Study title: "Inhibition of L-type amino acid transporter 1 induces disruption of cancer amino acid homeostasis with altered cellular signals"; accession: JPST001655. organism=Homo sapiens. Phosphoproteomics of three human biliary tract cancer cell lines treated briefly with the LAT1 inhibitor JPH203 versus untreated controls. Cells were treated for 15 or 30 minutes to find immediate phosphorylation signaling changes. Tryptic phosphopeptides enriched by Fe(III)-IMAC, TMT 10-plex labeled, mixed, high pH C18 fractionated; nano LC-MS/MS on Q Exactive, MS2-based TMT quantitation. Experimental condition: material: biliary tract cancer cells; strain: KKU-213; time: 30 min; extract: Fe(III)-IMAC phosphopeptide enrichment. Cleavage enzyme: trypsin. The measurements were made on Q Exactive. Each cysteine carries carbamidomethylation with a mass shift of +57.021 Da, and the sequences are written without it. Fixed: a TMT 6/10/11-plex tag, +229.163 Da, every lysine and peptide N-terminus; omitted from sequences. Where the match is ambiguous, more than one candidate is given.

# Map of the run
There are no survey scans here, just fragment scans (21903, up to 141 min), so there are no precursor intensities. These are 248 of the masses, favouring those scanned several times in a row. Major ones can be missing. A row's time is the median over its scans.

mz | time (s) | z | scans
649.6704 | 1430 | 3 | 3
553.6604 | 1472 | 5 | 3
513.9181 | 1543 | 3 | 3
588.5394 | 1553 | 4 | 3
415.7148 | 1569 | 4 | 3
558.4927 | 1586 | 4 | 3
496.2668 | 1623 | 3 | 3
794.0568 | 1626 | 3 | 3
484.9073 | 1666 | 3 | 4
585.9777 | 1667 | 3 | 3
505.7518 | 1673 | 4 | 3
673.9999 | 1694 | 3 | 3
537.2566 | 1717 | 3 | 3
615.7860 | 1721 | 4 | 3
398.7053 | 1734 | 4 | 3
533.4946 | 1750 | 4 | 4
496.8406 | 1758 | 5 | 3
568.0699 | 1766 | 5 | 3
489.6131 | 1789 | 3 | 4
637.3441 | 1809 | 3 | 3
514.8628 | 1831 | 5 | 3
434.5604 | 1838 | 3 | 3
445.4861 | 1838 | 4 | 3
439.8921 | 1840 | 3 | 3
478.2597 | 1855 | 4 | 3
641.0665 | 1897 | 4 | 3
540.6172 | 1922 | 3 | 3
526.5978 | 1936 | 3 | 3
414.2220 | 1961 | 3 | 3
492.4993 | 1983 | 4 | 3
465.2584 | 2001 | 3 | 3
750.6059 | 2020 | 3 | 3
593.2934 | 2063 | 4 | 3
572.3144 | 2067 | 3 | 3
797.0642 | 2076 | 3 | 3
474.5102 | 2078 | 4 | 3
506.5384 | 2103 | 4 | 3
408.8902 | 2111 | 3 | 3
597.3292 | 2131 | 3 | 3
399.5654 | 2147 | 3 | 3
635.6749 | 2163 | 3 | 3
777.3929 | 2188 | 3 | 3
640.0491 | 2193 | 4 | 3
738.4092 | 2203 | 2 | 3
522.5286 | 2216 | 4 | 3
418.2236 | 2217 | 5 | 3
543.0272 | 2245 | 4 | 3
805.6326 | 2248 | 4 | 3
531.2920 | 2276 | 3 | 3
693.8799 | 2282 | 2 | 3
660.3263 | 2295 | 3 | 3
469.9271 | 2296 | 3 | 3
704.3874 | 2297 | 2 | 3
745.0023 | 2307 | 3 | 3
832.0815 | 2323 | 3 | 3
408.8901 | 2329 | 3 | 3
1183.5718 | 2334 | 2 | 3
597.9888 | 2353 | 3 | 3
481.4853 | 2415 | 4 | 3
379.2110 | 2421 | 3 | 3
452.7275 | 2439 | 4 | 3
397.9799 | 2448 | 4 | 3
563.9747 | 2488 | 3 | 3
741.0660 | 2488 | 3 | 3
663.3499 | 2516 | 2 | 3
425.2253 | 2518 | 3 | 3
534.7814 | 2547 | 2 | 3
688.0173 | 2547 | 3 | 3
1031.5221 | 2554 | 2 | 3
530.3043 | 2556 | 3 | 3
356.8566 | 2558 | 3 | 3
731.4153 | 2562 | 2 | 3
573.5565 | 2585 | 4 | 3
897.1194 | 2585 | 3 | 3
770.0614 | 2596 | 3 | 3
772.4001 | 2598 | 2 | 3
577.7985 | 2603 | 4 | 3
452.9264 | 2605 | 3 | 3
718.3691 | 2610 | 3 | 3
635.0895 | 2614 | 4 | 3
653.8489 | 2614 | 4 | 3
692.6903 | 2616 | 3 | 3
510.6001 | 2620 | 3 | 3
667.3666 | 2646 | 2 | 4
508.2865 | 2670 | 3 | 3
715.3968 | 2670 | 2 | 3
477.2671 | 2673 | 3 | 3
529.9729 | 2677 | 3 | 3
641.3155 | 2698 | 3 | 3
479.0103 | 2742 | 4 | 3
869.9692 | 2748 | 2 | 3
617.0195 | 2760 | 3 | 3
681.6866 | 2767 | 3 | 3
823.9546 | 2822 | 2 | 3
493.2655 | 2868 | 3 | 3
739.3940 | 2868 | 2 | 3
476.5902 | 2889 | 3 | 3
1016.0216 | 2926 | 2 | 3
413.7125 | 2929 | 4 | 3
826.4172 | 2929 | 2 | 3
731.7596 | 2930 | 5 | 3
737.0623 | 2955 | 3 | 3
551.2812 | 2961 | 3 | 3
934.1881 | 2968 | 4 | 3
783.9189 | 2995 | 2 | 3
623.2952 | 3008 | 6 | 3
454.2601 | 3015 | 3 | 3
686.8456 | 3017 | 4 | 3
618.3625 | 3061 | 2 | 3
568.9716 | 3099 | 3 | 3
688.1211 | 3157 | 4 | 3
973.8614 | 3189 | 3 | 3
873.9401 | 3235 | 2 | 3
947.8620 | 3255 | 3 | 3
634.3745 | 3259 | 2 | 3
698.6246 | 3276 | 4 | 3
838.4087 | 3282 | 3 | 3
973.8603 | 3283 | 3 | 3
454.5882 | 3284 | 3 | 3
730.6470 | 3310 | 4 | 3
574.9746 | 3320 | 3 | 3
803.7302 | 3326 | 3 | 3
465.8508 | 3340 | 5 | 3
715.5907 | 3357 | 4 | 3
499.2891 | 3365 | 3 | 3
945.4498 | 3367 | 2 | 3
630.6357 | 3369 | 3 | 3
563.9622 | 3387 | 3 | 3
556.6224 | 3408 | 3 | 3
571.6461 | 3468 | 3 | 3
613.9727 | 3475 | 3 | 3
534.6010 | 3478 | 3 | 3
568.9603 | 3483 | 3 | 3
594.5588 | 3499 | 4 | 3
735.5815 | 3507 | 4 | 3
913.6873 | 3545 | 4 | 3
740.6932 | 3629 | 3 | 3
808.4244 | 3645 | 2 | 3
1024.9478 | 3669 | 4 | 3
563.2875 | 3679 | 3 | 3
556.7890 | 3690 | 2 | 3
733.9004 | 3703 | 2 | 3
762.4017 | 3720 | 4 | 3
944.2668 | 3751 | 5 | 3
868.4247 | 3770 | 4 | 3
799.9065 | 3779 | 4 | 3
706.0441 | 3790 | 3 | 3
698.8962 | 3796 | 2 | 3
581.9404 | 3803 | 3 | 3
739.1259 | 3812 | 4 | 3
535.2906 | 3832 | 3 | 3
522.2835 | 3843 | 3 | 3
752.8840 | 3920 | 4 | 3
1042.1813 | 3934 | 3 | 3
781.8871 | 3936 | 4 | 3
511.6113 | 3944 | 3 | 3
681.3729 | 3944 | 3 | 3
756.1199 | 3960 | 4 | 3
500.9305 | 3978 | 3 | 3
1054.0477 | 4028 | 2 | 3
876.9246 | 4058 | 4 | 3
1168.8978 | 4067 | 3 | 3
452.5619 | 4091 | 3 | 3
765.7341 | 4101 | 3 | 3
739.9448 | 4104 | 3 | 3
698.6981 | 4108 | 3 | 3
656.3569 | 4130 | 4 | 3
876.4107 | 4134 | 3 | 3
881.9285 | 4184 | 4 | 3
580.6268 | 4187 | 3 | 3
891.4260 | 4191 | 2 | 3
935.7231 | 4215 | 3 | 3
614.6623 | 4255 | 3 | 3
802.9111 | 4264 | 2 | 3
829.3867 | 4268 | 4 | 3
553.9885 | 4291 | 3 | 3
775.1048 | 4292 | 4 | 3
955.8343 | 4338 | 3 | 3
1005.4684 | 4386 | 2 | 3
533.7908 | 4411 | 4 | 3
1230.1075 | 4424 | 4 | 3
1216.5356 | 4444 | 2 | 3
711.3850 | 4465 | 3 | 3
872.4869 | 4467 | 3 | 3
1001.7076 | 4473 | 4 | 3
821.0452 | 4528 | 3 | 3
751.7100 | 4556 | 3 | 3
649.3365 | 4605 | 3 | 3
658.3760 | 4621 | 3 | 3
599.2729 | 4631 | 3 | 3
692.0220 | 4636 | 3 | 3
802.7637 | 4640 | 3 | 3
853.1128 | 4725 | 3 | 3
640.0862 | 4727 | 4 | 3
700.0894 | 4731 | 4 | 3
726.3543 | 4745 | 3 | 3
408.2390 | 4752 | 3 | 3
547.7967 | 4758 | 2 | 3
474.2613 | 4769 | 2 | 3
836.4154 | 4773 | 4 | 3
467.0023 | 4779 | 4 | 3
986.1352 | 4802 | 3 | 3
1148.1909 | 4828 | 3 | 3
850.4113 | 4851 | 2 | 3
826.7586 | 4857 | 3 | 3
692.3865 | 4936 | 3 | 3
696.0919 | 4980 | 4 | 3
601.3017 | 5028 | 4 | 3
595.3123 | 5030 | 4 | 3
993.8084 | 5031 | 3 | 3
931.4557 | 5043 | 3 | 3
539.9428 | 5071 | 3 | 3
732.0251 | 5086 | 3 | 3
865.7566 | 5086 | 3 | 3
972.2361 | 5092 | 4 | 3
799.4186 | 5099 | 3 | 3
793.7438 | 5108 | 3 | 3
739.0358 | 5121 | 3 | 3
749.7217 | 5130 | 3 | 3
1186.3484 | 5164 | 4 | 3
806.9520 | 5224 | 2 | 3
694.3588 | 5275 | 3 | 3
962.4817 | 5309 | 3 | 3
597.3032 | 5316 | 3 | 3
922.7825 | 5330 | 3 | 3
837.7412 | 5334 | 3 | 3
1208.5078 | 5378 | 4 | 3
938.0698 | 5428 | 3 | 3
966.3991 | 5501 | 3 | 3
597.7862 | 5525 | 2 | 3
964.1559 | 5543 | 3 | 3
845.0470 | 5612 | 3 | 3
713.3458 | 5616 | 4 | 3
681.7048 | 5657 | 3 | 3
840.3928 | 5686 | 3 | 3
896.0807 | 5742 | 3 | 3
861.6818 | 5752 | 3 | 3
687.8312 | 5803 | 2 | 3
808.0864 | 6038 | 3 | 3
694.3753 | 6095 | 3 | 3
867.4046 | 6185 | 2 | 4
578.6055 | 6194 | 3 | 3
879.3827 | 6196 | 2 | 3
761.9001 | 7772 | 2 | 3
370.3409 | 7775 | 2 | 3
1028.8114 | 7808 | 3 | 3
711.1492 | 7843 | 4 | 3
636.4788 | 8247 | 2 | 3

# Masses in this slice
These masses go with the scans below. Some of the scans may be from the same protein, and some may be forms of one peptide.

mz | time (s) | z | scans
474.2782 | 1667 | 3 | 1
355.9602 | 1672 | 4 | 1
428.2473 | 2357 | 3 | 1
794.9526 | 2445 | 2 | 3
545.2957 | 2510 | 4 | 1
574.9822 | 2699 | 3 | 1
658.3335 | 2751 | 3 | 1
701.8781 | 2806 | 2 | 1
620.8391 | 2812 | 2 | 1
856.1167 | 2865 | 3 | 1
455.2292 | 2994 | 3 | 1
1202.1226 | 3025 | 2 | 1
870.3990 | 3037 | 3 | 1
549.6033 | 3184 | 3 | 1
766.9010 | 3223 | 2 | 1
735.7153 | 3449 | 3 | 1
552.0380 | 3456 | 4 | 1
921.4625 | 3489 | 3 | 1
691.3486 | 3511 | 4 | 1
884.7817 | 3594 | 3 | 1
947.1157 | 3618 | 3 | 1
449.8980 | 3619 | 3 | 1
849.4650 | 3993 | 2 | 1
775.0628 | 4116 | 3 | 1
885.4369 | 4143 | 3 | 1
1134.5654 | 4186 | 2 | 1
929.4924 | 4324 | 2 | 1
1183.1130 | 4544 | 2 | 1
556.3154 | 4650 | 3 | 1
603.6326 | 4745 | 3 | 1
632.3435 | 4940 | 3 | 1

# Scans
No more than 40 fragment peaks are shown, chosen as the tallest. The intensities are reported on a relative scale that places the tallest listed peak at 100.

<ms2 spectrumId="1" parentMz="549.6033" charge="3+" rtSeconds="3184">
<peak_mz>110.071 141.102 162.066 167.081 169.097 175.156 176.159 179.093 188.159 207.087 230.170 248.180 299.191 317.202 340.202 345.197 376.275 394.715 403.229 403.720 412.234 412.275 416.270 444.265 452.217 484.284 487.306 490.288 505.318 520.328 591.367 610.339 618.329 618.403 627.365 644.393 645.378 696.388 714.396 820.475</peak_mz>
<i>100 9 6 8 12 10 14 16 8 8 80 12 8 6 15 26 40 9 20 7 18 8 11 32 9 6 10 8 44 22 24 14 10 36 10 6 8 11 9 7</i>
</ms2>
Sequence: SLT[Phospho]NS[Phospho]HLEK
Confidence: fairly high, 85%
Alternative assignments: S[Phospho]LTNS[Phospho]HLEK (very low, 10%)
Localization is not certain.
Source protein: Sodium-coupled neutral amino acid symporter 1 (SLC38A1, Q9H2H9)
Ions assigned under the best match:
m/z 376.275: y1
m/z 505.318: y2
m/z 618.403: y3
m/z 317.202: b1
m/z 487.306: y2-H2O
m/z 412.275: b2-H2O
m/z 627.365: b4-H3PO4
m/z 110.071: immonium H
m/z 230.170: intact tag

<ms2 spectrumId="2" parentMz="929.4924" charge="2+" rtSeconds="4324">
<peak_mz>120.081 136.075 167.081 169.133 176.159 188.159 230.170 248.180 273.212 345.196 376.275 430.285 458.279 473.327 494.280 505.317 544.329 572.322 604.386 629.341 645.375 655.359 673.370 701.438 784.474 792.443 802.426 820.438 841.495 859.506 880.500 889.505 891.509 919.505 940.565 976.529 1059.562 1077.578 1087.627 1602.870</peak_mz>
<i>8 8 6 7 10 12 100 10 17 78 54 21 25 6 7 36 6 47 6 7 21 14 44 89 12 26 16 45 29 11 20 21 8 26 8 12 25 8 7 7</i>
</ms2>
Sequence: DINTFVGT[Phospho]PVEK
Confidence: high, 99%
Source protein: Proliferation marker protein Ki-67 (MKI67, P46013)
Ions assigned:
m/z 376.275: y1
m/z 505.317: y2
m/z 604.386: y3
m/z 701.438: y4
m/z 345.196: b1
m/z 458.279: b2
m/z 572.322: b3
m/z 673.370: b4
m/z 820.438: b5
m/z 919.505: b6
m/z 976.529: b7
m/z 784.474: y5-H3PO4
m/z 841.495: y6-H3PO4
m/z 940.565: y7-H3PO4
m/z 1087.627: y8-H3PO4
m/z 655.359: b4-H2O
m/z 802.426: b5-H2O
m/z 1059.562: b8-H3PO4
m/z 430.285: a2
m/z 544.329: a3
m/z 645.375: a4
m/z 792.443: a5
m/z 891.509: a6
m/z 880.500: prec-H3PO4 2+
m/z 120.081: immonium F
m/z 230.170: intact tag

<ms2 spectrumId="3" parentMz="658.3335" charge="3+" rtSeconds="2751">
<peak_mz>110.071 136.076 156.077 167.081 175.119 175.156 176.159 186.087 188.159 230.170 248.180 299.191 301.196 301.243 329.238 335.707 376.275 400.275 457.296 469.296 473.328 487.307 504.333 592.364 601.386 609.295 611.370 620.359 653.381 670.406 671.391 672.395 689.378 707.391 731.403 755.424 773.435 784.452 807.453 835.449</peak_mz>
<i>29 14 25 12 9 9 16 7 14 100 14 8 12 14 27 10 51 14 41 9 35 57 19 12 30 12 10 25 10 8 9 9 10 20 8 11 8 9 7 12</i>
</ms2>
Sequence: VQYSQQQNS[Phospho]PQK
Confidence: high, 99%
Source protein: Proliferation marker protein Ki-67 (MKI67, P46013)
Ions assigned:
m/z 376.275: y1
m/z 504.333: y2
m/z 601.386: y3
m/z 301.196: y3 2+
m/z 329.238: b1
m/z 457.296: b2
m/z 620.359: b3
m/z 707.391: b4
m/z 835.449: b5
m/z 487.307: y2-NH3
m/z 670.406: y4-H3PO4
m/z 335.707: y4-H3PO4 2+
m/z 784.452: y5-H3PO4
m/z 689.378: b4-H2O
m/z 301.243: a1
m/z 592.364: a3
m/z 807.453: a5
m/z 136.076: immonium Y
m/z 230.170: intact tag

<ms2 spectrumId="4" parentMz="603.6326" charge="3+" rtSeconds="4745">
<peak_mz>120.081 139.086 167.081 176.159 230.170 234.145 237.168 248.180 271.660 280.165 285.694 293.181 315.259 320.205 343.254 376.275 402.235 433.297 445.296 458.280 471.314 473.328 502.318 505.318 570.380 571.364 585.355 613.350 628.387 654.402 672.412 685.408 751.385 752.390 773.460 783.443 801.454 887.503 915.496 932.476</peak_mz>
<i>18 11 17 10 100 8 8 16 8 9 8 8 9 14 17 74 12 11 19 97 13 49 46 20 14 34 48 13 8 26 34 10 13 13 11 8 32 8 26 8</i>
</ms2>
Sequence: LDLTENLT[Phospho]GS[Phospho]K
Confidence: high, 99%
Source protein: Proliferation marker protein Ki-67 (MKI67, P46013)
Ions assigned:
m/z 376.275: y1
m/z 343.254: b1
m/z 458.280: b2
m/z 571.364: b3
m/z 672.412: b4
m/z 801.454: b5
m/z 915.496: b6
m/z 445.296: y2-H3PO4
m/z 502.318: y3-H3PO4
m/z 654.402: b4-H2O
m/z 783.443: b5-H2O
m/z 315.259: a1
m/z 773.460: a5
m/z 887.503: a6
m/z 230.170: intact tag

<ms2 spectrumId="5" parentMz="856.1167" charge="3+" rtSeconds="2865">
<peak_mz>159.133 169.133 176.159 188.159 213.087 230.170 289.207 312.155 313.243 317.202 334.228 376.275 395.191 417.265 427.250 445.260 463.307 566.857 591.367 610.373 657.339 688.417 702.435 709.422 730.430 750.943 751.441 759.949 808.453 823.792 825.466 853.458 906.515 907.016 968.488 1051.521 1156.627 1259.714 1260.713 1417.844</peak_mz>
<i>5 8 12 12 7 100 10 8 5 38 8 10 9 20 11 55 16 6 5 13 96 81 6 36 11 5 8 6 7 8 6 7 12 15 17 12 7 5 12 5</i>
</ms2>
Sequence: SQPDPVDT[Phospho]PTSSKPQSK
Confidence: high, 99%
Source protein: Proliferation marker protein Ki-67 (MKI67, P46013)
Ions assigned:
m/z 376.275: y1
m/z 463.307: y2
m/z 591.367: y3
m/z 688.417: y4
m/z 566.857: y6 2+
m/z 610.373: y7 2+
m/z 1417.844: y9
m/z 709.422: y9 2+
m/z 317.202: b1
m/z 445.260: b2
m/z 657.339: b4
m/z 853.458: b6
m/z 968.488: b7
m/z 750.943: y10-H3PO4 2+
m/z 808.453: y11-H3PO4 2+
m/z 906.515: y13-H3PO4 2+
m/z 427.250: b2-H2O
m/z 1051.521: b8-H3PO4
m/z 289.207: a1
m/z 417.265: a2
m/z 825.466: a6
m/z 213.087: int(PD)
m/z 312.155: int(DPV)
m/z 730.430: int(PTSSK)
m/z 230.170: intact tag
m/z 751.441: y10-H3PO4 2+ isotope
m/z 907.016: y13-H3PO4 2+ isotope

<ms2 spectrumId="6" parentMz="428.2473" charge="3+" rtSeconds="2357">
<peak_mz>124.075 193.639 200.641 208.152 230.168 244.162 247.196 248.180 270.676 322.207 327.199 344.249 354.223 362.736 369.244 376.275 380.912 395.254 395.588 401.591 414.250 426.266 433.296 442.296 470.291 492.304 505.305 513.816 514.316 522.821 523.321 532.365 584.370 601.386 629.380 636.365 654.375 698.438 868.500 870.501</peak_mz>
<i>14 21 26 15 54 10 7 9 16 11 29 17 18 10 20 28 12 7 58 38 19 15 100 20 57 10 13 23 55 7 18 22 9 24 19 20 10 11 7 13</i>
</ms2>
Sequence: RTPS[Phospho]VGK
Confidence: high, 99%
Source protein: Proliferation marker protein Ki-67 (MKI67, P46013)
Ions assigned:
m/z 376.275: y1
m/z 433.296: y2
m/z 532.365: y3
m/z 193.639: b1 2+
m/z 244.162: b2 2+
m/z 584.370: b3
m/z 601.386: y4-H3PO4
m/z 698.438: y5-H3PO4
m/z 470.291: b2-NH3
m/z 327.199: b4-H3PO4 2+
m/z 395.588: prec-H3PO4 3+
m/z 230.168: intact tag

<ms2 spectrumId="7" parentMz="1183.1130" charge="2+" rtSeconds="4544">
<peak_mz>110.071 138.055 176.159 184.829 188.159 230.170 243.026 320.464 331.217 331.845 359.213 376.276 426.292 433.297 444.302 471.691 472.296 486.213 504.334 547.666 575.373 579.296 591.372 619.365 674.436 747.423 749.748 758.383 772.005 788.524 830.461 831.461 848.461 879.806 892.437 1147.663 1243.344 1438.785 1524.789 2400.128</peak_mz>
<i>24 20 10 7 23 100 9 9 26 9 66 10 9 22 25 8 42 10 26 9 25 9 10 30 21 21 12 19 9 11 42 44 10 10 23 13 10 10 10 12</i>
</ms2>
Sequence: ELFQTPGHT[Phospho]EELVAAGK
Confidence: medium, 70%
Alternative assignments: ELFQT[Phospho]PGHTEELVAAGK (very low, 30%)
Localization is not certain.
Source protein: Proliferation marker protein Ki-67 (MKI67, P46013)
Ions assigned under the best match:
m/z 376.276: y1
m/z 433.297: y2
m/z 504.334: y3
m/z 575.373: y4
m/z 674.436: y5
m/z 359.213: b1
m/z 472.296: b2
m/z 619.365: b3
m/z 747.423: b4
m/z 830.461: b5-H2O
m/z 331.217: a1
m/z 444.302: a2
m/z 591.372: a3
m/z 110.071: immonium H
m/z 230.170: intact tag
m/z 831.461: b5-H2O isotope

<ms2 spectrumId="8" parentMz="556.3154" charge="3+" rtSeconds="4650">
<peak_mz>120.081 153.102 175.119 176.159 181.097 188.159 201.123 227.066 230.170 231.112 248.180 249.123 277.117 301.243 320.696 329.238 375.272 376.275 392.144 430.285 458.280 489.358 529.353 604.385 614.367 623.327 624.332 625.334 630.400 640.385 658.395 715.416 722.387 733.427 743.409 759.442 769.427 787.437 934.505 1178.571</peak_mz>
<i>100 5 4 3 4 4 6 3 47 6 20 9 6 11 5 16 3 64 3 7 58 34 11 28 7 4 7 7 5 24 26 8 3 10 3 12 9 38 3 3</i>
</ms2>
Sequence: VEVTEFEDIK
Confidence: high, 99%
Source protein: Protein SET (SET, Q01105) (or a close relative)
Ions assigned:
m/z 376.275: y1
m/z 489.358: y2
m/z 604.385: y3
m/z 733.427: y4
m/z 329.238: b1
m/z 458.280: b2
m/z 658.395: b4
m/z 787.437: b5
m/z 934.505: b6
m/z 1178.571: b8
m/z 715.416: y4-H2O
m/z 640.385: b4-H2O
m/z 769.427: b5-H2O
m/z 301.243: a1
m/z 430.285: a2
m/z 529.353: a3
m/z 630.400: a4
m/z 759.442: a5
m/z 201.123: int(VT)
m/z 249.123: int(EF-CO)
m/z 277.117: int(EF)
m/z 392.144: int(FED)
m/z 120.081: immonium F
m/z 230.170: intact tag

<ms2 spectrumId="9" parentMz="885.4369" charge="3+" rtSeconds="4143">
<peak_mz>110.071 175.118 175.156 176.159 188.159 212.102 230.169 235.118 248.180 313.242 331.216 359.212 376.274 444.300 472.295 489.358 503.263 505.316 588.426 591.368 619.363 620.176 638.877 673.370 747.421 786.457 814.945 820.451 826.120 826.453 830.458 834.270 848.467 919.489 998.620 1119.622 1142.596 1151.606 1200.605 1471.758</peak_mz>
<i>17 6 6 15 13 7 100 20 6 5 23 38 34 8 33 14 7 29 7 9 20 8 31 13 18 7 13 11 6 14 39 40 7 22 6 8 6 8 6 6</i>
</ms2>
Sequence: ELFQT[Phospho]PGT[Phospho]DKPTTDEK
Confidence: high, 98%
Source protein: Proliferation marker protein Ki-67 (MKI67, P46013)
Ions assigned:
m/z 376.274: y1
m/z 505.316: y2
m/z 919.489: y6
m/z 638.877: y7 2+
m/z 359.212: b1
m/z 472.295: b2
m/z 619.363: b3
m/z 747.421: b4
m/z 814.945: y11-H3PO4 2+
m/z 830.458: b5-H3PO4
m/z 331.216: a1
m/z 444.300: a2
m/z 591.368: a3
m/z 230.169: intact tag

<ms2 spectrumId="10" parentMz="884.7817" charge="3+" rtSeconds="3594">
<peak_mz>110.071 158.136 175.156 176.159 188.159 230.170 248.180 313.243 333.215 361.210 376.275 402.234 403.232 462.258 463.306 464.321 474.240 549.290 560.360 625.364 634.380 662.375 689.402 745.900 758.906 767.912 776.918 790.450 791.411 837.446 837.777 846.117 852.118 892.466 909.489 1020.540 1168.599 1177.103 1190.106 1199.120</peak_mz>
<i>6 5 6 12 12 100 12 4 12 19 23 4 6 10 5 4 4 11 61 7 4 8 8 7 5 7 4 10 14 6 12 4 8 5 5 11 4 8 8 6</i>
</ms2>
Sequence: MTSLETKTS[Phospho]DTETEPSK
Confidence: low, 55%
Alternative assignments: MTSLETKT[Phospho]SDTETEPSK (low, 40%)
Localization is not certain.
Source protein: Proliferation marker protein Ki-67 (MKI67, P46013)
Ions assigned under the best match:
m/z 376.275: y1
m/z 463.306: y2
m/z 560.360: y3
m/z 689.402: y4
m/z 790.450: y5
m/z 1020.540: y7
m/z 361.210: b1
m/z 462.258: b2
m/z 549.290: b3
m/z 662.375: b4
m/z 791.411: b5
m/z 892.466: b6
m/z 625.364: b7 2+
m/z 767.912: b10-H3PO4 2+
m/z 333.215: a1
m/z 634.380: a4
m/z 852.118: prec-H3PO4 3+
m/z 230.170: intact tag

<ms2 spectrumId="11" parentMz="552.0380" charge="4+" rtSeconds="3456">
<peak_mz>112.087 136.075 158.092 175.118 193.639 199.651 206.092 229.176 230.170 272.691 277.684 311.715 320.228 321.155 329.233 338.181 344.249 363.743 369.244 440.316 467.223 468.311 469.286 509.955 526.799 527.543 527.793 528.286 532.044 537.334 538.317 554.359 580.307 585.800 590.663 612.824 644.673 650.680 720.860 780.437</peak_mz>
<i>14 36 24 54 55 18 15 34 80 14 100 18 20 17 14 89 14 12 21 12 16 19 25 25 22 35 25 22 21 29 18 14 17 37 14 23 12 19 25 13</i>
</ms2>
Sequence: RVS[Phospho]ISEGDDKIEYR
Confidence: high, 98%
Source protein: rRNA 2'-O-methyltransferase fibrillarin (FBL, P22087)
Ions assigned:
m/z 175.118: y1
m/z 338.181: y2
m/z 467.223: y3
m/z 580.307: y4
m/z 469.286: y5 2+
m/z 526.799: y6 2+
m/z 612.824: y8 2+
m/z 720.860: y10 2+
m/z 193.639: b1 2+
m/z 158.092: y1-NH3
m/z 321.155: y2-NH3
m/z 468.311: b2-NH3
m/z 554.359: b3-H3PO4
m/z 277.684: b3-H3PO4 2+
m/z 528.286: b8-H3PO4 2+
m/z 585.800: b9-H3PO4 2+
m/z 527.543: prec-H3PO4 4+
m/z 112.087: immonium R-NH3
m/z 136.075: immonium Y
m/z 230.170: intact tag
m/z 527.793: prec-H3PO4 4+ isotope

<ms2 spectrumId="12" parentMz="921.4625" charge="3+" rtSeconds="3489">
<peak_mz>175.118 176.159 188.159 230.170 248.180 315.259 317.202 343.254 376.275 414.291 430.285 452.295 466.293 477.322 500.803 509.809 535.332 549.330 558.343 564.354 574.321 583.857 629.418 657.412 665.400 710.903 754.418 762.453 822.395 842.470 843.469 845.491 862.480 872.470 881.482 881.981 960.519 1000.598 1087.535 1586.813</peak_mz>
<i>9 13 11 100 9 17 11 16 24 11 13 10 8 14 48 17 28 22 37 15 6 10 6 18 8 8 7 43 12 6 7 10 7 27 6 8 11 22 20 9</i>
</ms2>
Sequence: IACKS[Phospho]PPPESVDT[Phospho]PTSTK
Confidence: high, 99%
Source protein: Proliferation marker protein Ki-67 (MKI67, P46013)
Ions assigned:
m/z 376.275: y1
m/z 477.322: y2
m/z 564.354: y3
m/z 665.400: y4
m/z 762.453: y5
m/z 343.254: b1
m/z 414.291: b2
m/z 574.321: b3
m/z 466.293: b4 2+
m/z 845.491: y6-H3PO4
m/z 960.519: y7-H3PO4
m/z 1000.598: b5-H3PO4
m/z 500.803: b5-H3PO4 2+
m/z 549.330: b6-H3PO4 2+
m/z 710.903: b9-H3PO4 2+
m/z 754.418: b10-H3PO4 2+
m/z 315.259: a1
m/z 230.170: intact tag

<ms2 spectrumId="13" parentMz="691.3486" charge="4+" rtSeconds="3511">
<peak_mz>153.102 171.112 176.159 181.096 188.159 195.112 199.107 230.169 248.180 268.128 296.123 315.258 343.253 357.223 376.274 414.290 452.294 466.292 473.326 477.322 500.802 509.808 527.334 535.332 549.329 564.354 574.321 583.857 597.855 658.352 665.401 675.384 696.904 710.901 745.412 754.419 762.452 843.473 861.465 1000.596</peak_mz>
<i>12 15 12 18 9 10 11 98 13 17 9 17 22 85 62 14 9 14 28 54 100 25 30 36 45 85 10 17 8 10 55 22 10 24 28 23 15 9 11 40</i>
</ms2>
The same neutral mass as scan 12, at another charge and at about the same time. The peaks in common include that scan's b2, b3, b4 2+, y1, y2, y3, y4 and y5.
Sequence: IACKS[Phospho]PPPESVDT[Phospho]PTSTK
Confidence: high, 98%
Source protein: Proliferation marker protein Ki-67 (MKI67, P46013)
Ions assigned:
m/z 376.274: y1
m/z 477.322: y2
m/z 564.354: y3
m/z 665.401: y4
m/z 762.452: y5
m/z 343.253: b1
m/z 414.290: b2
m/z 574.321: b3
m/z 466.292: b4 2+
m/z 1000.596: b5-H3PO4
m/z 500.802: b5-H3PO4 2+
m/z 549.329: b6-H3PO4 2+
m/z 597.855: b7-H3PO4 2+
m/z 710.901: b9-H3PO4 2+
m/z 754.419: b10-H3PO4 2+
m/z 861.465: b12-H3PO4 2+
m/z 315.258: a1
m/z 171.112: int(PT-CO)
m/z 181.096: int(PT-H2O)
m/z 195.112: int(PP)
m/z 199.107: int(PT)
m/z 230.169: intact tag

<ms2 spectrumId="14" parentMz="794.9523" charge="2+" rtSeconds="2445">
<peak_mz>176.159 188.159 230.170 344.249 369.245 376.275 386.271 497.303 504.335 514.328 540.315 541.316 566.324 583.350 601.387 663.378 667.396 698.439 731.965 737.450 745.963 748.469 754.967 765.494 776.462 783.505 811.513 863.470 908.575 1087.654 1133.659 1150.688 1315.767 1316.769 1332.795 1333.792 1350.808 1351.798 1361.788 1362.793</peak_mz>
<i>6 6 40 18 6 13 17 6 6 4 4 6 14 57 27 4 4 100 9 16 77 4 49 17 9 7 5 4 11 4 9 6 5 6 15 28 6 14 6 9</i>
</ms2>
Sequence: RQS[Phospho]PLPPQK
Confidence: high, 99%
Source protein: Protein SET (SET, Q01105)
Ions assigned:
m/z 376.275: y1
m/z 504.335: y2
m/z 601.387: y3
m/z 698.439: y4
m/z 908.575: y6
m/z 386.271: b1
m/z 514.328: b2
m/z 497.303: b2-NH3
m/z 583.350: b3-H3PO4
m/z 745.963: prec-H3PO4 2+
m/z 230.170: intact tag

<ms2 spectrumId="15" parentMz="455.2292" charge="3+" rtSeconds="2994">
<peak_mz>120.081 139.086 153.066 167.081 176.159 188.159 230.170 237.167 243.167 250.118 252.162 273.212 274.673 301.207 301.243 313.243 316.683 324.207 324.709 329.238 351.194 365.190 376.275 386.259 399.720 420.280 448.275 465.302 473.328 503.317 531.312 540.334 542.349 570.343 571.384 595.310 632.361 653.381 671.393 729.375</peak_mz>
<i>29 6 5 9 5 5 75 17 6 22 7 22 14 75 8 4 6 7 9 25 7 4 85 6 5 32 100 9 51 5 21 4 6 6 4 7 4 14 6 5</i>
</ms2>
Sequence: AFM[Oxidation]ES[Phospho]PK
Confidence: high, 99%
Source protein: Proliferation marker protein Ki-67 (MKI67, P46013)
Ions assigned:
m/z 376.275: y1
m/z 473.328: y2
m/z 237.167: y2 2+
m/z 301.207: b1
m/z 448.275: b2
m/z 595.310: b3
m/z 542.349: y3-H3PO4
m/z 671.393: y4-H3PO4
m/z 531.312: b3-CH4SO
m/z 273.212: a1
m/z 420.280: a2
m/z 120.081: immonium F
m/z 230.170: intact tag

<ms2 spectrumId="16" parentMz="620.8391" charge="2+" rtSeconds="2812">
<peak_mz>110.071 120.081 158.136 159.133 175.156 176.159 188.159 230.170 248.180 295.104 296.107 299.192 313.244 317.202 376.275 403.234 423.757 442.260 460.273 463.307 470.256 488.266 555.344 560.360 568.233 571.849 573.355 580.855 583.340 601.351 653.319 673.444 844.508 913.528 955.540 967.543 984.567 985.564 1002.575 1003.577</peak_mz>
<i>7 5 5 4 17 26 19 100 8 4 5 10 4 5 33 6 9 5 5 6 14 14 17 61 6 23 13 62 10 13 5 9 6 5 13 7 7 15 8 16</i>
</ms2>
Sequence: S[Phospho]GNLPSK
Confidence: high, 99%
Source protein: Proliferation marker protein Ki-67 (MKI67, P46013)
Ions assigned:
m/z 376.275: y1
m/z 463.307: y2
m/z 560.360: y3
m/z 673.444: y4
m/z 844.508: y6
m/z 568.233: b3
m/z 470.256: b3-H3PO4
m/z 583.340: b4-H3PO4
m/z 571.849: prec-H3PO4 2+
m/z 230.170: intact tag

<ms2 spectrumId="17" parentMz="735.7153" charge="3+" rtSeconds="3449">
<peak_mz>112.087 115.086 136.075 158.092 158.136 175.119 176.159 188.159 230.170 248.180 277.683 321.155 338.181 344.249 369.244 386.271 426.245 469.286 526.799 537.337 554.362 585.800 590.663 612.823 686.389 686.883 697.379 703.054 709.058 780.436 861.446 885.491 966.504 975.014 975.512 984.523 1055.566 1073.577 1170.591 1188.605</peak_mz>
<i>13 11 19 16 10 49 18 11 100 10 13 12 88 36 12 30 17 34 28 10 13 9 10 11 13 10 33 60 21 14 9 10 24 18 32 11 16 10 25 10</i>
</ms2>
Same neutral mass as scan 11, in a different charge state and at about the same time. Shared peaks include that scan's y1, y2, y5 2+, y6 2+ and y8 2+.
Sequence: RVS[Phospho]ISEGDDKIEYR
Confidence: high, 98%
Source protein: rRNA 2'-O-methyltransferase fibrillarin (FBL, P22087)
Ions assigned:
m/z 175.119: y1
m/z 338.181: y2
m/z 469.286: y5 2+
m/z 526.799: y6 2+
m/z 612.823: y8 2+
m/z 386.271: b1
m/z 158.092: y1-NH3
m/z 321.155: y2-NH3
m/z 554.362: b3-H3PO4
m/z 277.683: b3-H3PO4 2+
m/z 1055.566: b8-H3PO4
m/z 1170.591: b9-H3PO4
m/z 585.800: b9-H3PO4 2+
m/z 861.446: b11-NH3 2+
m/z 885.491: b12-H3PO4 2+
m/z 703.054: prec-H3PO4 3+
m/z 112.087: immonium R-NH3
m/z 136.075: immonium Y
m/z 230.170: intact tag

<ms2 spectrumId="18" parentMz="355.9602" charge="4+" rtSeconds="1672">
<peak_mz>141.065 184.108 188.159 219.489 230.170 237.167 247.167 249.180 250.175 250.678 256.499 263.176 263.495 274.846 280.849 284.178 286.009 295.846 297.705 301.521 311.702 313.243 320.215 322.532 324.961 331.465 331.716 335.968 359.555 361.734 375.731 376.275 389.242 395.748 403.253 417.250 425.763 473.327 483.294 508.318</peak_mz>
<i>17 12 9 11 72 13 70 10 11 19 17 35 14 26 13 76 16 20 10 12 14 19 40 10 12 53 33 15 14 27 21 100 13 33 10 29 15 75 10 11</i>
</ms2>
Sequence: RRPQT[Phospho]PK
Confidence: high, 98%
Source protein: Proliferation marker protein Ki-67 (MKI67, P46013)
Ions assigned:
m/z 376.275: y1
m/z 473.327: y2
m/z 237.167: y2 2+
m/z 320.215: b3 2+
m/z 256.499: b4 3+
m/z 263.176: b2-NH3 2+
m/z 311.702: b3-NH3 2+
m/z 375.731: b4-NH3 2+
m/z 425.763: b5-H3PO4 2+
m/z 331.465: prec-H3PO4 4+
m/z 230.170: intact tag
m/z 331.716: prec-H3PO4 4+ isotope

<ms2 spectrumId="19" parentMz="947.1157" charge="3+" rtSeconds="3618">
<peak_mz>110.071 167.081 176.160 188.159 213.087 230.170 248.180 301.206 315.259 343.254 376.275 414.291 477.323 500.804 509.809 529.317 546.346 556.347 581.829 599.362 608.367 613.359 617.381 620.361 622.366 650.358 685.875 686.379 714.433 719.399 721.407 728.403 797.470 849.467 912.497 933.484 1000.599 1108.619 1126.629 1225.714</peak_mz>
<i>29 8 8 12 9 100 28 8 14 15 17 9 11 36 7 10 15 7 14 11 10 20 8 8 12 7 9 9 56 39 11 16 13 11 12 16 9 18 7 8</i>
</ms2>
Sequence: IACKS[Phospho]PQPDPVDT[Phospho]PAS[Phospho]TK
Confidence: medium, 80%
Source protein: Proliferation marker protein Ki-67 (MKI67, P46013), if the peptide is right
Ions assigned:
m/z 376.275: y1
m/z 477.323: y2
m/z 343.254: b1
m/z 414.291: b2
m/z 546.346: y3-H3PO4
m/z 617.381: y4-H3PO4
m/z 714.433: y5-H3PO4
m/z 1000.599: b5-H3PO4
m/z 500.804: b5-H3PO4 2+
m/z 1225.714: b7-H3PO4
m/z 613.359: b7-H3PO4 2+
m/z 719.399: b9-H3PO4 2+
m/z 315.259: a1
m/z 230.170: intact tag

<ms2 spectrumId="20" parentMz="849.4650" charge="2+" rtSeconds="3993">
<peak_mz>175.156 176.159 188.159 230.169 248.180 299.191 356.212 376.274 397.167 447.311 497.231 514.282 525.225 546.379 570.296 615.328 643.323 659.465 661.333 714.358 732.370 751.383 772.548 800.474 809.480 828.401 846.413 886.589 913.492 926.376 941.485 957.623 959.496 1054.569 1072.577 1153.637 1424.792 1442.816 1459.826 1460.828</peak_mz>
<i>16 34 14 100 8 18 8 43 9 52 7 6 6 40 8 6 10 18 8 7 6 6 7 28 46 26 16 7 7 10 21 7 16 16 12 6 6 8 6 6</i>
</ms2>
Sequence: S[Phospho]GASEANLIVAK
Confidence: high, 99%
Source protein: Proliferation marker protein Ki-67 (MKI67, P46013)
Ions assigned:
m/z 376.274: y1
m/z 447.311: y2
m/z 546.379: y3
m/z 659.465: y4
m/z 772.548: y5
m/z 886.589: y6
m/z 957.623: y7
m/z 397.167: b1
m/z 525.225: b3
m/z 926.376: b7
m/z 356.212: b2-H3PO4
m/z 514.282: b4-H3PO4
m/z 643.323: b5-H3PO4
m/z 714.358: b6-H3PO4
m/z 828.401: b7-H3PO4
m/z 941.485: b8-H3PO4
m/z 1054.569: b9-H3PO4
m/z 1153.637: b10-H3PO4
m/z 497.231: a3
m/z 800.474: prec-H3PO4 2+
m/z 230.169: intact tag

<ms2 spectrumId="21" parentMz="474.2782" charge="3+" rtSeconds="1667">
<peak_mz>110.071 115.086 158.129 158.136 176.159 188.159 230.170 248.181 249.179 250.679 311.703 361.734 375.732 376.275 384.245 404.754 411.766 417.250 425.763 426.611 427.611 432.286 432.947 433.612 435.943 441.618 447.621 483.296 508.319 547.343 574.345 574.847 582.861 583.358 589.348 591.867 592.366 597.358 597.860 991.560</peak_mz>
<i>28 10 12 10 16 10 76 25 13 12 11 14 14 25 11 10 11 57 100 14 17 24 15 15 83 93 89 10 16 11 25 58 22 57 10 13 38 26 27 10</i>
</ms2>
Sequence: RRPQT[Phospho]PK
Confidence: high, 99%
Source protein: Proliferation marker protein Ki-67 (MKI67, P46013)
Ions assigned:
m/z 376.275: y1
m/z 384.245: b4 2+
m/z 311.703: b3-NH3 2+
m/z 375.732: b4-NH3 2+
m/z 425.763: b5-H3PO4 2+
m/z 441.618: prec-H3PO4 3+
m/z 230.170: intact tag

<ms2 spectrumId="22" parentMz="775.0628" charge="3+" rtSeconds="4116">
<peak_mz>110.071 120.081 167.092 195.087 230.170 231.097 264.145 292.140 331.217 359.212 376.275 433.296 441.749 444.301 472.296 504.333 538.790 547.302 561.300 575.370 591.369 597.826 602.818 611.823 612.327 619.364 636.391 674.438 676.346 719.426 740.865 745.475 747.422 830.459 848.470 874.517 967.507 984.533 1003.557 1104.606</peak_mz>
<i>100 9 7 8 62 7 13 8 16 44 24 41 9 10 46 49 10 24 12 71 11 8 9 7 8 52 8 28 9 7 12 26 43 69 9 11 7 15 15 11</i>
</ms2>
Sequence: ELFQT[Phospho]PGHTEEAVAAGK
Confidence: high, 98%
Source protein: Proliferation marker protein Ki-67 (MKI67, P46013)
Ions assigned:
m/z 376.275: y1
m/z 433.296: y2
m/z 504.333: y3
m/z 575.370: y4
m/z 674.438: y5
m/z 745.475: y6
m/z 874.517: y7
m/z 1003.557: y8
m/z 1104.606: y9
m/z 359.212: b1
m/z 472.296: b2
m/z 619.364: b3
m/z 747.422: b4
m/z 612.327: y10-H2O 2+
m/z 830.459: b5-H3PO4
m/z 984.533: b7-H3PO4
m/z 561.300: b8-H3PO4 2+
m/z 611.823: b9-H3PO4 2+
m/z 676.346: b10-H3PO4 2+
m/z 740.865: b11-H3PO4 2+
m/z 331.217: a1
m/z 444.301: a2
m/z 591.369: a3
m/z 719.426: a4
m/z 167.092: int(GH-CO)
m/z 195.087: int(GH)
m/z 231.097: int(TE)
m/z 292.140: int(PGH)
m/z 110.071: immonium H
m/z 120.081: immonium F
m/z 230.170: intact tag

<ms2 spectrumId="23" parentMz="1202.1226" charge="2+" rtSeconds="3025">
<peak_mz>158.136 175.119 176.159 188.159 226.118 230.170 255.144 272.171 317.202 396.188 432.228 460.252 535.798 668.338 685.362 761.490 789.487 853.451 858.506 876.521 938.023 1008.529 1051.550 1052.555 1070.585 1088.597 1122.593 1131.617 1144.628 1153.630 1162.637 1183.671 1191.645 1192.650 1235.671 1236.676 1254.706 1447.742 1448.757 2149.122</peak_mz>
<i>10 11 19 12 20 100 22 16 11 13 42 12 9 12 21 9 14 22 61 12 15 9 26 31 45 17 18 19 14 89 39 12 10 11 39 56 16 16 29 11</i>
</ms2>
Sequence: SDKS[Phospho]PDLAPTPAPQSTPR
Confidence: high, 99%
Source protein: Eukaryotic translation initiation factor 2A (EIF2A, Q9BY44)
Ions assigned:
m/z 175.119: y1
m/z 272.171: y2
m/z 460.252: y4
m/z 685.362: y6
m/z 853.451: y8
m/z 1051.550: y10
m/z 1122.593: y11
m/z 1235.671: y12
m/z 1447.742: y14
m/z 317.202: b1
m/z 432.228: b2
m/z 789.487: b3
m/z 255.144: y2-NH3
m/z 668.338: y6-NH3
m/z 858.506: b4-H3PO4
m/z 1070.585: b6-H3PO4
m/z 1183.671: b7-H3PO4
m/z 1254.706: b8-H3PO4
m/z 761.490: a3
m/z 226.118: int(PQ)
m/z 230.170: intact tag
m/z 1052.555: y10 isotope
m/z 1236.676: y12 isotope

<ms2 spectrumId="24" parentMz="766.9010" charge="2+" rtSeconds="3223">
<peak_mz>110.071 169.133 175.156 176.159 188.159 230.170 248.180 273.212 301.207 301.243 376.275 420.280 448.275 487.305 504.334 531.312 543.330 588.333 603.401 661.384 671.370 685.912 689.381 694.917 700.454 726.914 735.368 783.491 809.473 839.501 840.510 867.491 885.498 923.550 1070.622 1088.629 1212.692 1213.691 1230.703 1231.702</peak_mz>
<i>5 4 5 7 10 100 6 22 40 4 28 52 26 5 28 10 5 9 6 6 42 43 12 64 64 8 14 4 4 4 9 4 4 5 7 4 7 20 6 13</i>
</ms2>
Sequence: AFM[Oxidation]GT[Phospho]PVQK
Confidence: high, 99%
Source protein: Proliferation marker protein Ki-67 (MKI67, P46013)
Ions assigned:
m/z 376.275: y1
m/z 504.334: y2
m/z 603.401: y3
m/z 700.454: y4
m/z 301.207: b1
m/z 448.275: b2
m/z 487.305: y2-NH3
m/z 783.491: y5-H3PO4
m/z 840.510: y6-H3PO4
m/z 531.312: b3-CH4SO
m/z 588.333: b4-CH4SO
m/z 735.368: b5-H3PO4
m/z 273.212: a1
m/z 420.280: a2
m/z 230.170: intact tag

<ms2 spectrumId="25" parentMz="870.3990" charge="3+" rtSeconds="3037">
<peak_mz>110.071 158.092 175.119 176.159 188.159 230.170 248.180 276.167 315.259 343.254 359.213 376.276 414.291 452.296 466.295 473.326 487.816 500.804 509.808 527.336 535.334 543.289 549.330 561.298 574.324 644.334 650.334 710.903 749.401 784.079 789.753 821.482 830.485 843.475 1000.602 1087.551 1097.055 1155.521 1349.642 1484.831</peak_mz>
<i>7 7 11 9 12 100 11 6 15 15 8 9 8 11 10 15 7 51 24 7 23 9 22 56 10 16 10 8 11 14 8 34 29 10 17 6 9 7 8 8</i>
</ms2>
Sequence: IACKS[Phospho]PPPESM[Oxidation]DT[Phospho]PTSTR
Confidence: fairly high, 95%
Source protein: Proliferation marker protein Ki-67 (MKI67, P46013)
Ions assigned:
m/z 175.119: y1
m/z 276.167: y2
m/z 561.298: y5
m/z 343.254: b1
m/z 414.291: b2
m/z 574.324: b3
m/z 466.295: b4 2+
m/z 158.092: y1-NH3
m/z 543.289: y5-H2O
m/z 644.334: y6-H3PO4
m/z 1000.602: b5-H3PO4
m/z 500.804: b5-H3PO4 2+
m/z 549.330: b6-H3PO4 2+
m/z 710.903: b9-H3PO4 2+
m/z 315.259: a1
m/z 230.170: intact tag

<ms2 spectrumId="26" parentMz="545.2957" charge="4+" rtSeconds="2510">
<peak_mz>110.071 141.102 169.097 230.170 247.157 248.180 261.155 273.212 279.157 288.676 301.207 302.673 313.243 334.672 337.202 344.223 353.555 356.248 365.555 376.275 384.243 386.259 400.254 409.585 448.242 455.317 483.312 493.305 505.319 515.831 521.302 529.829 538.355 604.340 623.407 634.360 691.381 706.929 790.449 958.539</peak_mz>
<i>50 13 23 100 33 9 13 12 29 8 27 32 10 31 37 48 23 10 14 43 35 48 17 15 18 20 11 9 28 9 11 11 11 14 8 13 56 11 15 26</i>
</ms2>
Sequence: AM[Oxidation]HT[Phospho]PKPAVGEEK
Confidence: high, 99%
Source protein: Proliferation marker protein Ki-67 (MKI67, P46013)
Ions assigned:
m/z 376.275: y1
m/z 505.319: y2
m/z 634.360: y3
m/z 691.381: y4
m/z 790.449: y5
m/z 958.539: y7
m/z 706.929: y9 2+
m/z 301.207: b1
m/z 448.242: b2
m/z 384.243: b2-CH4SO
m/z 521.302: b3-CH4SO
m/z 334.672: b4-H3PO4 2+
m/z 273.212: a1
m/z 623.407: int(PKPA)
m/z 110.071: immonium H
m/z 230.170: intact tag

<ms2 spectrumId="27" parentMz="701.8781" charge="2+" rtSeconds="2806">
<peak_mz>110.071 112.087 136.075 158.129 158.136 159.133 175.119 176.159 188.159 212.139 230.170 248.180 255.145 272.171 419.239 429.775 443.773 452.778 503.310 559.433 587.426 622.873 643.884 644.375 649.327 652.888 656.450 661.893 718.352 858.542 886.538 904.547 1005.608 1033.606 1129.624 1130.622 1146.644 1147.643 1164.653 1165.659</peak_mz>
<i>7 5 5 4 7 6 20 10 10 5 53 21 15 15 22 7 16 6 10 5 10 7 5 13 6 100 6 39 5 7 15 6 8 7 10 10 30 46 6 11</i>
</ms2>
Sequence: KS[Phospho]TEFPR
Confidence: high, 98%
Source protein: Proliferation marker protein Ki-67 (MKI67, P46013)
Ions assigned:
m/z 175.119: y1
m/z 272.171: y2
m/z 419.239: y3
m/z 649.327: y5
m/z 587.426: b1
m/z 255.145: y2-NH3
m/z 718.352: y6-H3PO4
m/z 656.450: b2-H3PO4
m/z 886.538: b4-H3PO4
m/z 443.773: b4-H3PO4 2+
m/z 1033.606: b5-H3PO4
m/z 559.433: a1
m/z 652.888: prec-H3PO4 2+
m/z 112.087: immonium R-NH3
m/z 230.170: intact tag

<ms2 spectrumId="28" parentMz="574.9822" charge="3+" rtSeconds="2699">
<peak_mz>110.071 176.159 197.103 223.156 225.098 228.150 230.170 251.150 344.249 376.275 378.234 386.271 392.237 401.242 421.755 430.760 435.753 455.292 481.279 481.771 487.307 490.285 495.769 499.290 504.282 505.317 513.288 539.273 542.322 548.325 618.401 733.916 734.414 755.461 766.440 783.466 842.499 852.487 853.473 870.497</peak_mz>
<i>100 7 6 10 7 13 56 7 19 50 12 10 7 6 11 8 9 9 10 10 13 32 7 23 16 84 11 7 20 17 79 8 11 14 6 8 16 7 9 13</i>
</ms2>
Compared with scan 1, the neutral mass is about 76.14 Da heavier. The peaks in common include that scan's y1, y2 and y3.
Sequence: RS[Phospho]LTNSHLEK
Confidence: high, 98%
Source protein: Sodium-coupled neutral amino acid symporter 1 (SLC38A1, Q9H2H9)
Ions assigned:
m/z 376.275: y1
m/z 505.317: y2
m/z 618.401: y3
m/z 755.461: y4
m/z 378.234: y4 2+
m/z 842.499: y5
m/z 386.271: b1
m/z 487.307: y2-H2O
m/z 455.292: b2-H3PO4
m/z 228.150: b2-H3PO4 2+
m/z 783.466: b5-H3PO4
m/z 392.237: b5-H3PO4 2+
m/z 870.497: b6-H3PO4
m/z 435.753: b6-H3PO4 2+
m/z 504.282: b7-H3PO4 2+
m/z 542.322: prec-H3PO4 3+
m/z 197.103: int(SH-CO)
m/z 223.156: int(HL-CO)
m/z 225.098: int(SH)
m/z 251.150: int(HL)
m/z 110.071: immonium H
m/z 230.170: intact tag

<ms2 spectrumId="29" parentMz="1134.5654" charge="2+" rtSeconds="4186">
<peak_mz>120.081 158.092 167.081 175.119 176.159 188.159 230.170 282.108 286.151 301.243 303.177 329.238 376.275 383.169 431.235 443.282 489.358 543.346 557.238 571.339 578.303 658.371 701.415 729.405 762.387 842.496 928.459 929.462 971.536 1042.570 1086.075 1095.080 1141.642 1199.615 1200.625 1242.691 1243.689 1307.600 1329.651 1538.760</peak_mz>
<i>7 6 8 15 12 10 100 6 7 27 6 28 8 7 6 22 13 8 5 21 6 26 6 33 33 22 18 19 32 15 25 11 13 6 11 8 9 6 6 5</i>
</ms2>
Sequence: VNQSALEAVTPS[Phospho]PSFQQR
Confidence: high, 98%
Source protein: DCC-interacting protein 13-alpha (APPL1, Q9UKG1)
Ions assigned:
m/z 175.119: y1
m/z 303.177: y2
m/z 431.235: y3
m/z 578.303: y4
m/z 762.387: y6
m/z 329.238: b1
m/z 443.282: b2
m/z 571.339: b3
m/z 658.371: b4
m/z 729.405: b5
m/z 842.496: b6
m/z 971.536: b7
m/z 1042.570: b8
m/z 1141.642: b9
m/z 1242.691: b10
m/z 158.092: y1-NH3
m/z 286.151: y2-NH3
m/z 928.459: y8-H3PO4
m/z 1199.615: y11-H3PO4
m/z 301.243: a1
m/z 543.346: a3
m/z 701.415: a5
m/z 120.081: immonium F
m/z 230.170: intact tag
m/z 929.462: y8-H3PO4 isotope
m/z 1243.689: b10 isotope

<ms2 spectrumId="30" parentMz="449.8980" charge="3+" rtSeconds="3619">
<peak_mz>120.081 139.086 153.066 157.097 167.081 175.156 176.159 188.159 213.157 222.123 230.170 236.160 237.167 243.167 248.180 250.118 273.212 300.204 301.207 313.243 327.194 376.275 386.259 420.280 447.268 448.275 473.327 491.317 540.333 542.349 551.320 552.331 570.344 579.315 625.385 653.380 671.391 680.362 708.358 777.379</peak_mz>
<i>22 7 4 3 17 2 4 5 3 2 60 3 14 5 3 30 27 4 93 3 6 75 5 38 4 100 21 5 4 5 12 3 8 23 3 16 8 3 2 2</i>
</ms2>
Relative to scan 15, the neutral mass is about 15.99 Da lighter. The peaks in common include that scan's b1, b2, y1, y2 and y2 2+. Moved by the same mass: that scan's b3 to 579.315.
Sequence: AFMES[Phospho]PK
Confidence: high, 99%
Source protein: Proliferation marker protein Ki-67 (MKI67, P46013)
Ions assigned:
m/z 376.275: y1
m/z 473.327: y2
m/z 237.167: y2 2+
m/z 301.207: b1
m/z 448.275: b2
m/z 579.315: b3
m/z 708.358: b4
m/z 542.349: y3-H3PO4
m/z 671.391: y4-H3PO4
m/z 777.379: b5-H3PO4
m/z 273.212: a1
m/z 420.280: a2
m/z 551.320: a3
m/z 680.362: a4
m/z 120.081: immonium F
m/z 230.170: intact tag

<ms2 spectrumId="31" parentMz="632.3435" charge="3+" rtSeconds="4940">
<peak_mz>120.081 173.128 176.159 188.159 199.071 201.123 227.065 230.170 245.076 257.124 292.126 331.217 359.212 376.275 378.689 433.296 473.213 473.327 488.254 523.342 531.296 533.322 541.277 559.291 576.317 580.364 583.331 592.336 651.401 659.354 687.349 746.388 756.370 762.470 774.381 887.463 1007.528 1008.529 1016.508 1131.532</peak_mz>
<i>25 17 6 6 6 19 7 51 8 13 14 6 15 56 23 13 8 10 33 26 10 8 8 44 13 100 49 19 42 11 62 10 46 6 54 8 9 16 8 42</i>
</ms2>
Sequence: EEAQSLEDLAGFK
Confidence: high, 99%
Source protein: Proliferation marker protein Ki-67 (MKI67, P46013)
Ions assigned:
m/z 376.275: y1
m/z 523.342: y2
m/z 580.364: y3
m/z 651.401: y4
m/z 359.212: b1
m/z 488.254: b2
m/z 559.291: b3
m/z 687.349: b4
m/z 774.381: b5
m/z 887.463: b6
m/z 1016.508: b7
m/z 1131.532: b8
m/z 541.277: b3-H2O
m/z 756.370: b5-H2O
m/z 331.217: a1
m/z 531.296: a3
m/z 659.354: a4
m/z 746.388: a5
m/z 173.128: int(SL-CO)
m/z 201.123: int(SL)
m/z 227.065: int(ED-H2O)
m/z 245.076: int(ED)
m/z 120.081: immonium F
m/z 230.170: intact tag

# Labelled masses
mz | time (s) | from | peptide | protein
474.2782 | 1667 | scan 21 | RRPQT[Phospho]PK | MKI67
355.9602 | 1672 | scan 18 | RRPQT[Phospho]PK | MKI67
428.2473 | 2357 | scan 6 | RTPS[Phospho]VGK | MKI67
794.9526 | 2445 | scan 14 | RQS[Phospho]PLPPQK | SET
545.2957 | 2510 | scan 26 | AM[Oxidation]HT[Phospho]PKPAVGEEK | MKI67
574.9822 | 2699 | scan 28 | RS[Phospho]LTNSHLEK | SLC38A1
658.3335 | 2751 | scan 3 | VQYSQQQNS[Phospho]PQK | MKI67
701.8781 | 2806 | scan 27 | KS[Phospho]TEFPR | MKI67
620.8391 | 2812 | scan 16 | S[Phospho]GNLPSK | MKI67
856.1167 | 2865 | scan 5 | SQPDPVDT[Phospho]PTSSKPQSK | MKI67
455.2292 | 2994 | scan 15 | AFM[Oxidation]ES[Phospho]PK | MKI67
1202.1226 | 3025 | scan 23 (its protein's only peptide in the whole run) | SDKS[Phospho]PDLAPTPAPQSTPR | EIF2A (rests on one peptide)
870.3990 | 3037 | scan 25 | IACKS[Phospho]PPPESM[Oxidation]DT[Phospho]PTSTR | MKI67
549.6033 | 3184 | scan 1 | SLT[Phospho]NS[Phospho]HLEK (site uncertain) | SLC38A1
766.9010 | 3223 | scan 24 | AFM[Oxidation]GT[Phospho]PVQK | MKI67
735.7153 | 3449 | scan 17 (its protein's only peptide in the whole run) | RVS[Phospho]ISEGDDKIEYR | FBL (rests on one peptide)
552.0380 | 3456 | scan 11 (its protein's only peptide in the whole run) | RVS[Phospho]ISEGDDKIEYR | FBL (rests on one peptide)
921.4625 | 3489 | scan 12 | IACKS[Phospho]PPPESVDT[Phospho]PTSTK | MKI67
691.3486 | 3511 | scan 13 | IACKS[Phospho]PPPESVDT[Phospho]PTSTK | MKI67
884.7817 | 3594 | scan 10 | MTSLETKTS[Phospho]DTETEPSK (site uncertain) | MKI67
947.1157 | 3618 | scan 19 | IACKS[Phospho]PQPDPVDT[Phospho]PAS[Phospho]TK (uncertain) | MKI67, if the peptide is right
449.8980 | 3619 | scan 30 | AFMES[Phospho]PK | MKI67
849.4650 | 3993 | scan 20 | S[Phospho]GASEANLIVAK | MKI67
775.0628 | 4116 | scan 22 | ELFQT[Phospho]PGHTEEAVAAGK | MKI67
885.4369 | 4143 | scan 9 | ELFQT[Phospho]PGT[Phospho]DKPTTDEK | MKI67
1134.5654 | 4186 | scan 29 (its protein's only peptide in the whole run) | VNQSALEAVTPS[Phospho]PSFQQR | APPL1 (rests on one peptide)
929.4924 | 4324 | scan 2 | DINTFVGT[Phospho]PVEK | MKI67
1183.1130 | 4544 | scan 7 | ELFQTPGHT[Phospho]EELVAAGK (site uncertain) | MKI67
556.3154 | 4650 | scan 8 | VEVTEFEDIK | SET (or a close relative)
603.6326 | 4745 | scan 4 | LDLTENLT[Phospho]GS[Phospho]K | MKI67
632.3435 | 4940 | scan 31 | EEAQSLEDLAGFK | MKI67

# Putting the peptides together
- Scans 1 and 28: 2 peptides of Sodium-coupled neutral amino acid symporter 1 (SLC38A1, Q9H2H9). These scans cover residues 51-60 of its 487 residues.
- Scans 2, 3, 4, 5, 6, 7, 9, 10, 12, 13, 15, 16, 18, 20, 21, 22, 24, 25, 26, 27, 30 and 31: 19 peptides of Proliferation marker protein Ki-67 (MKI67, P46013). These scans cover residues 107-113, 349-360, 621-627, 648-659, 851-867, 1094-1106, 1127-1144, 1189-1197, 1229-1245, 1320-1337, 1351-1367, 1496-1512, 1675-1681, 1781-1793, 1916-1927, 2101-2118, 2258-2264 and 2321-2336 of its 3256 residues. Scan 19 may belong here too.
- Scans 8 and 14: 2 peptides of Protein SET (SET, Q01105). These scans cover residues 5-13 and 123-132 of its 290 residues. 1 of the peptides could also come from a close relative.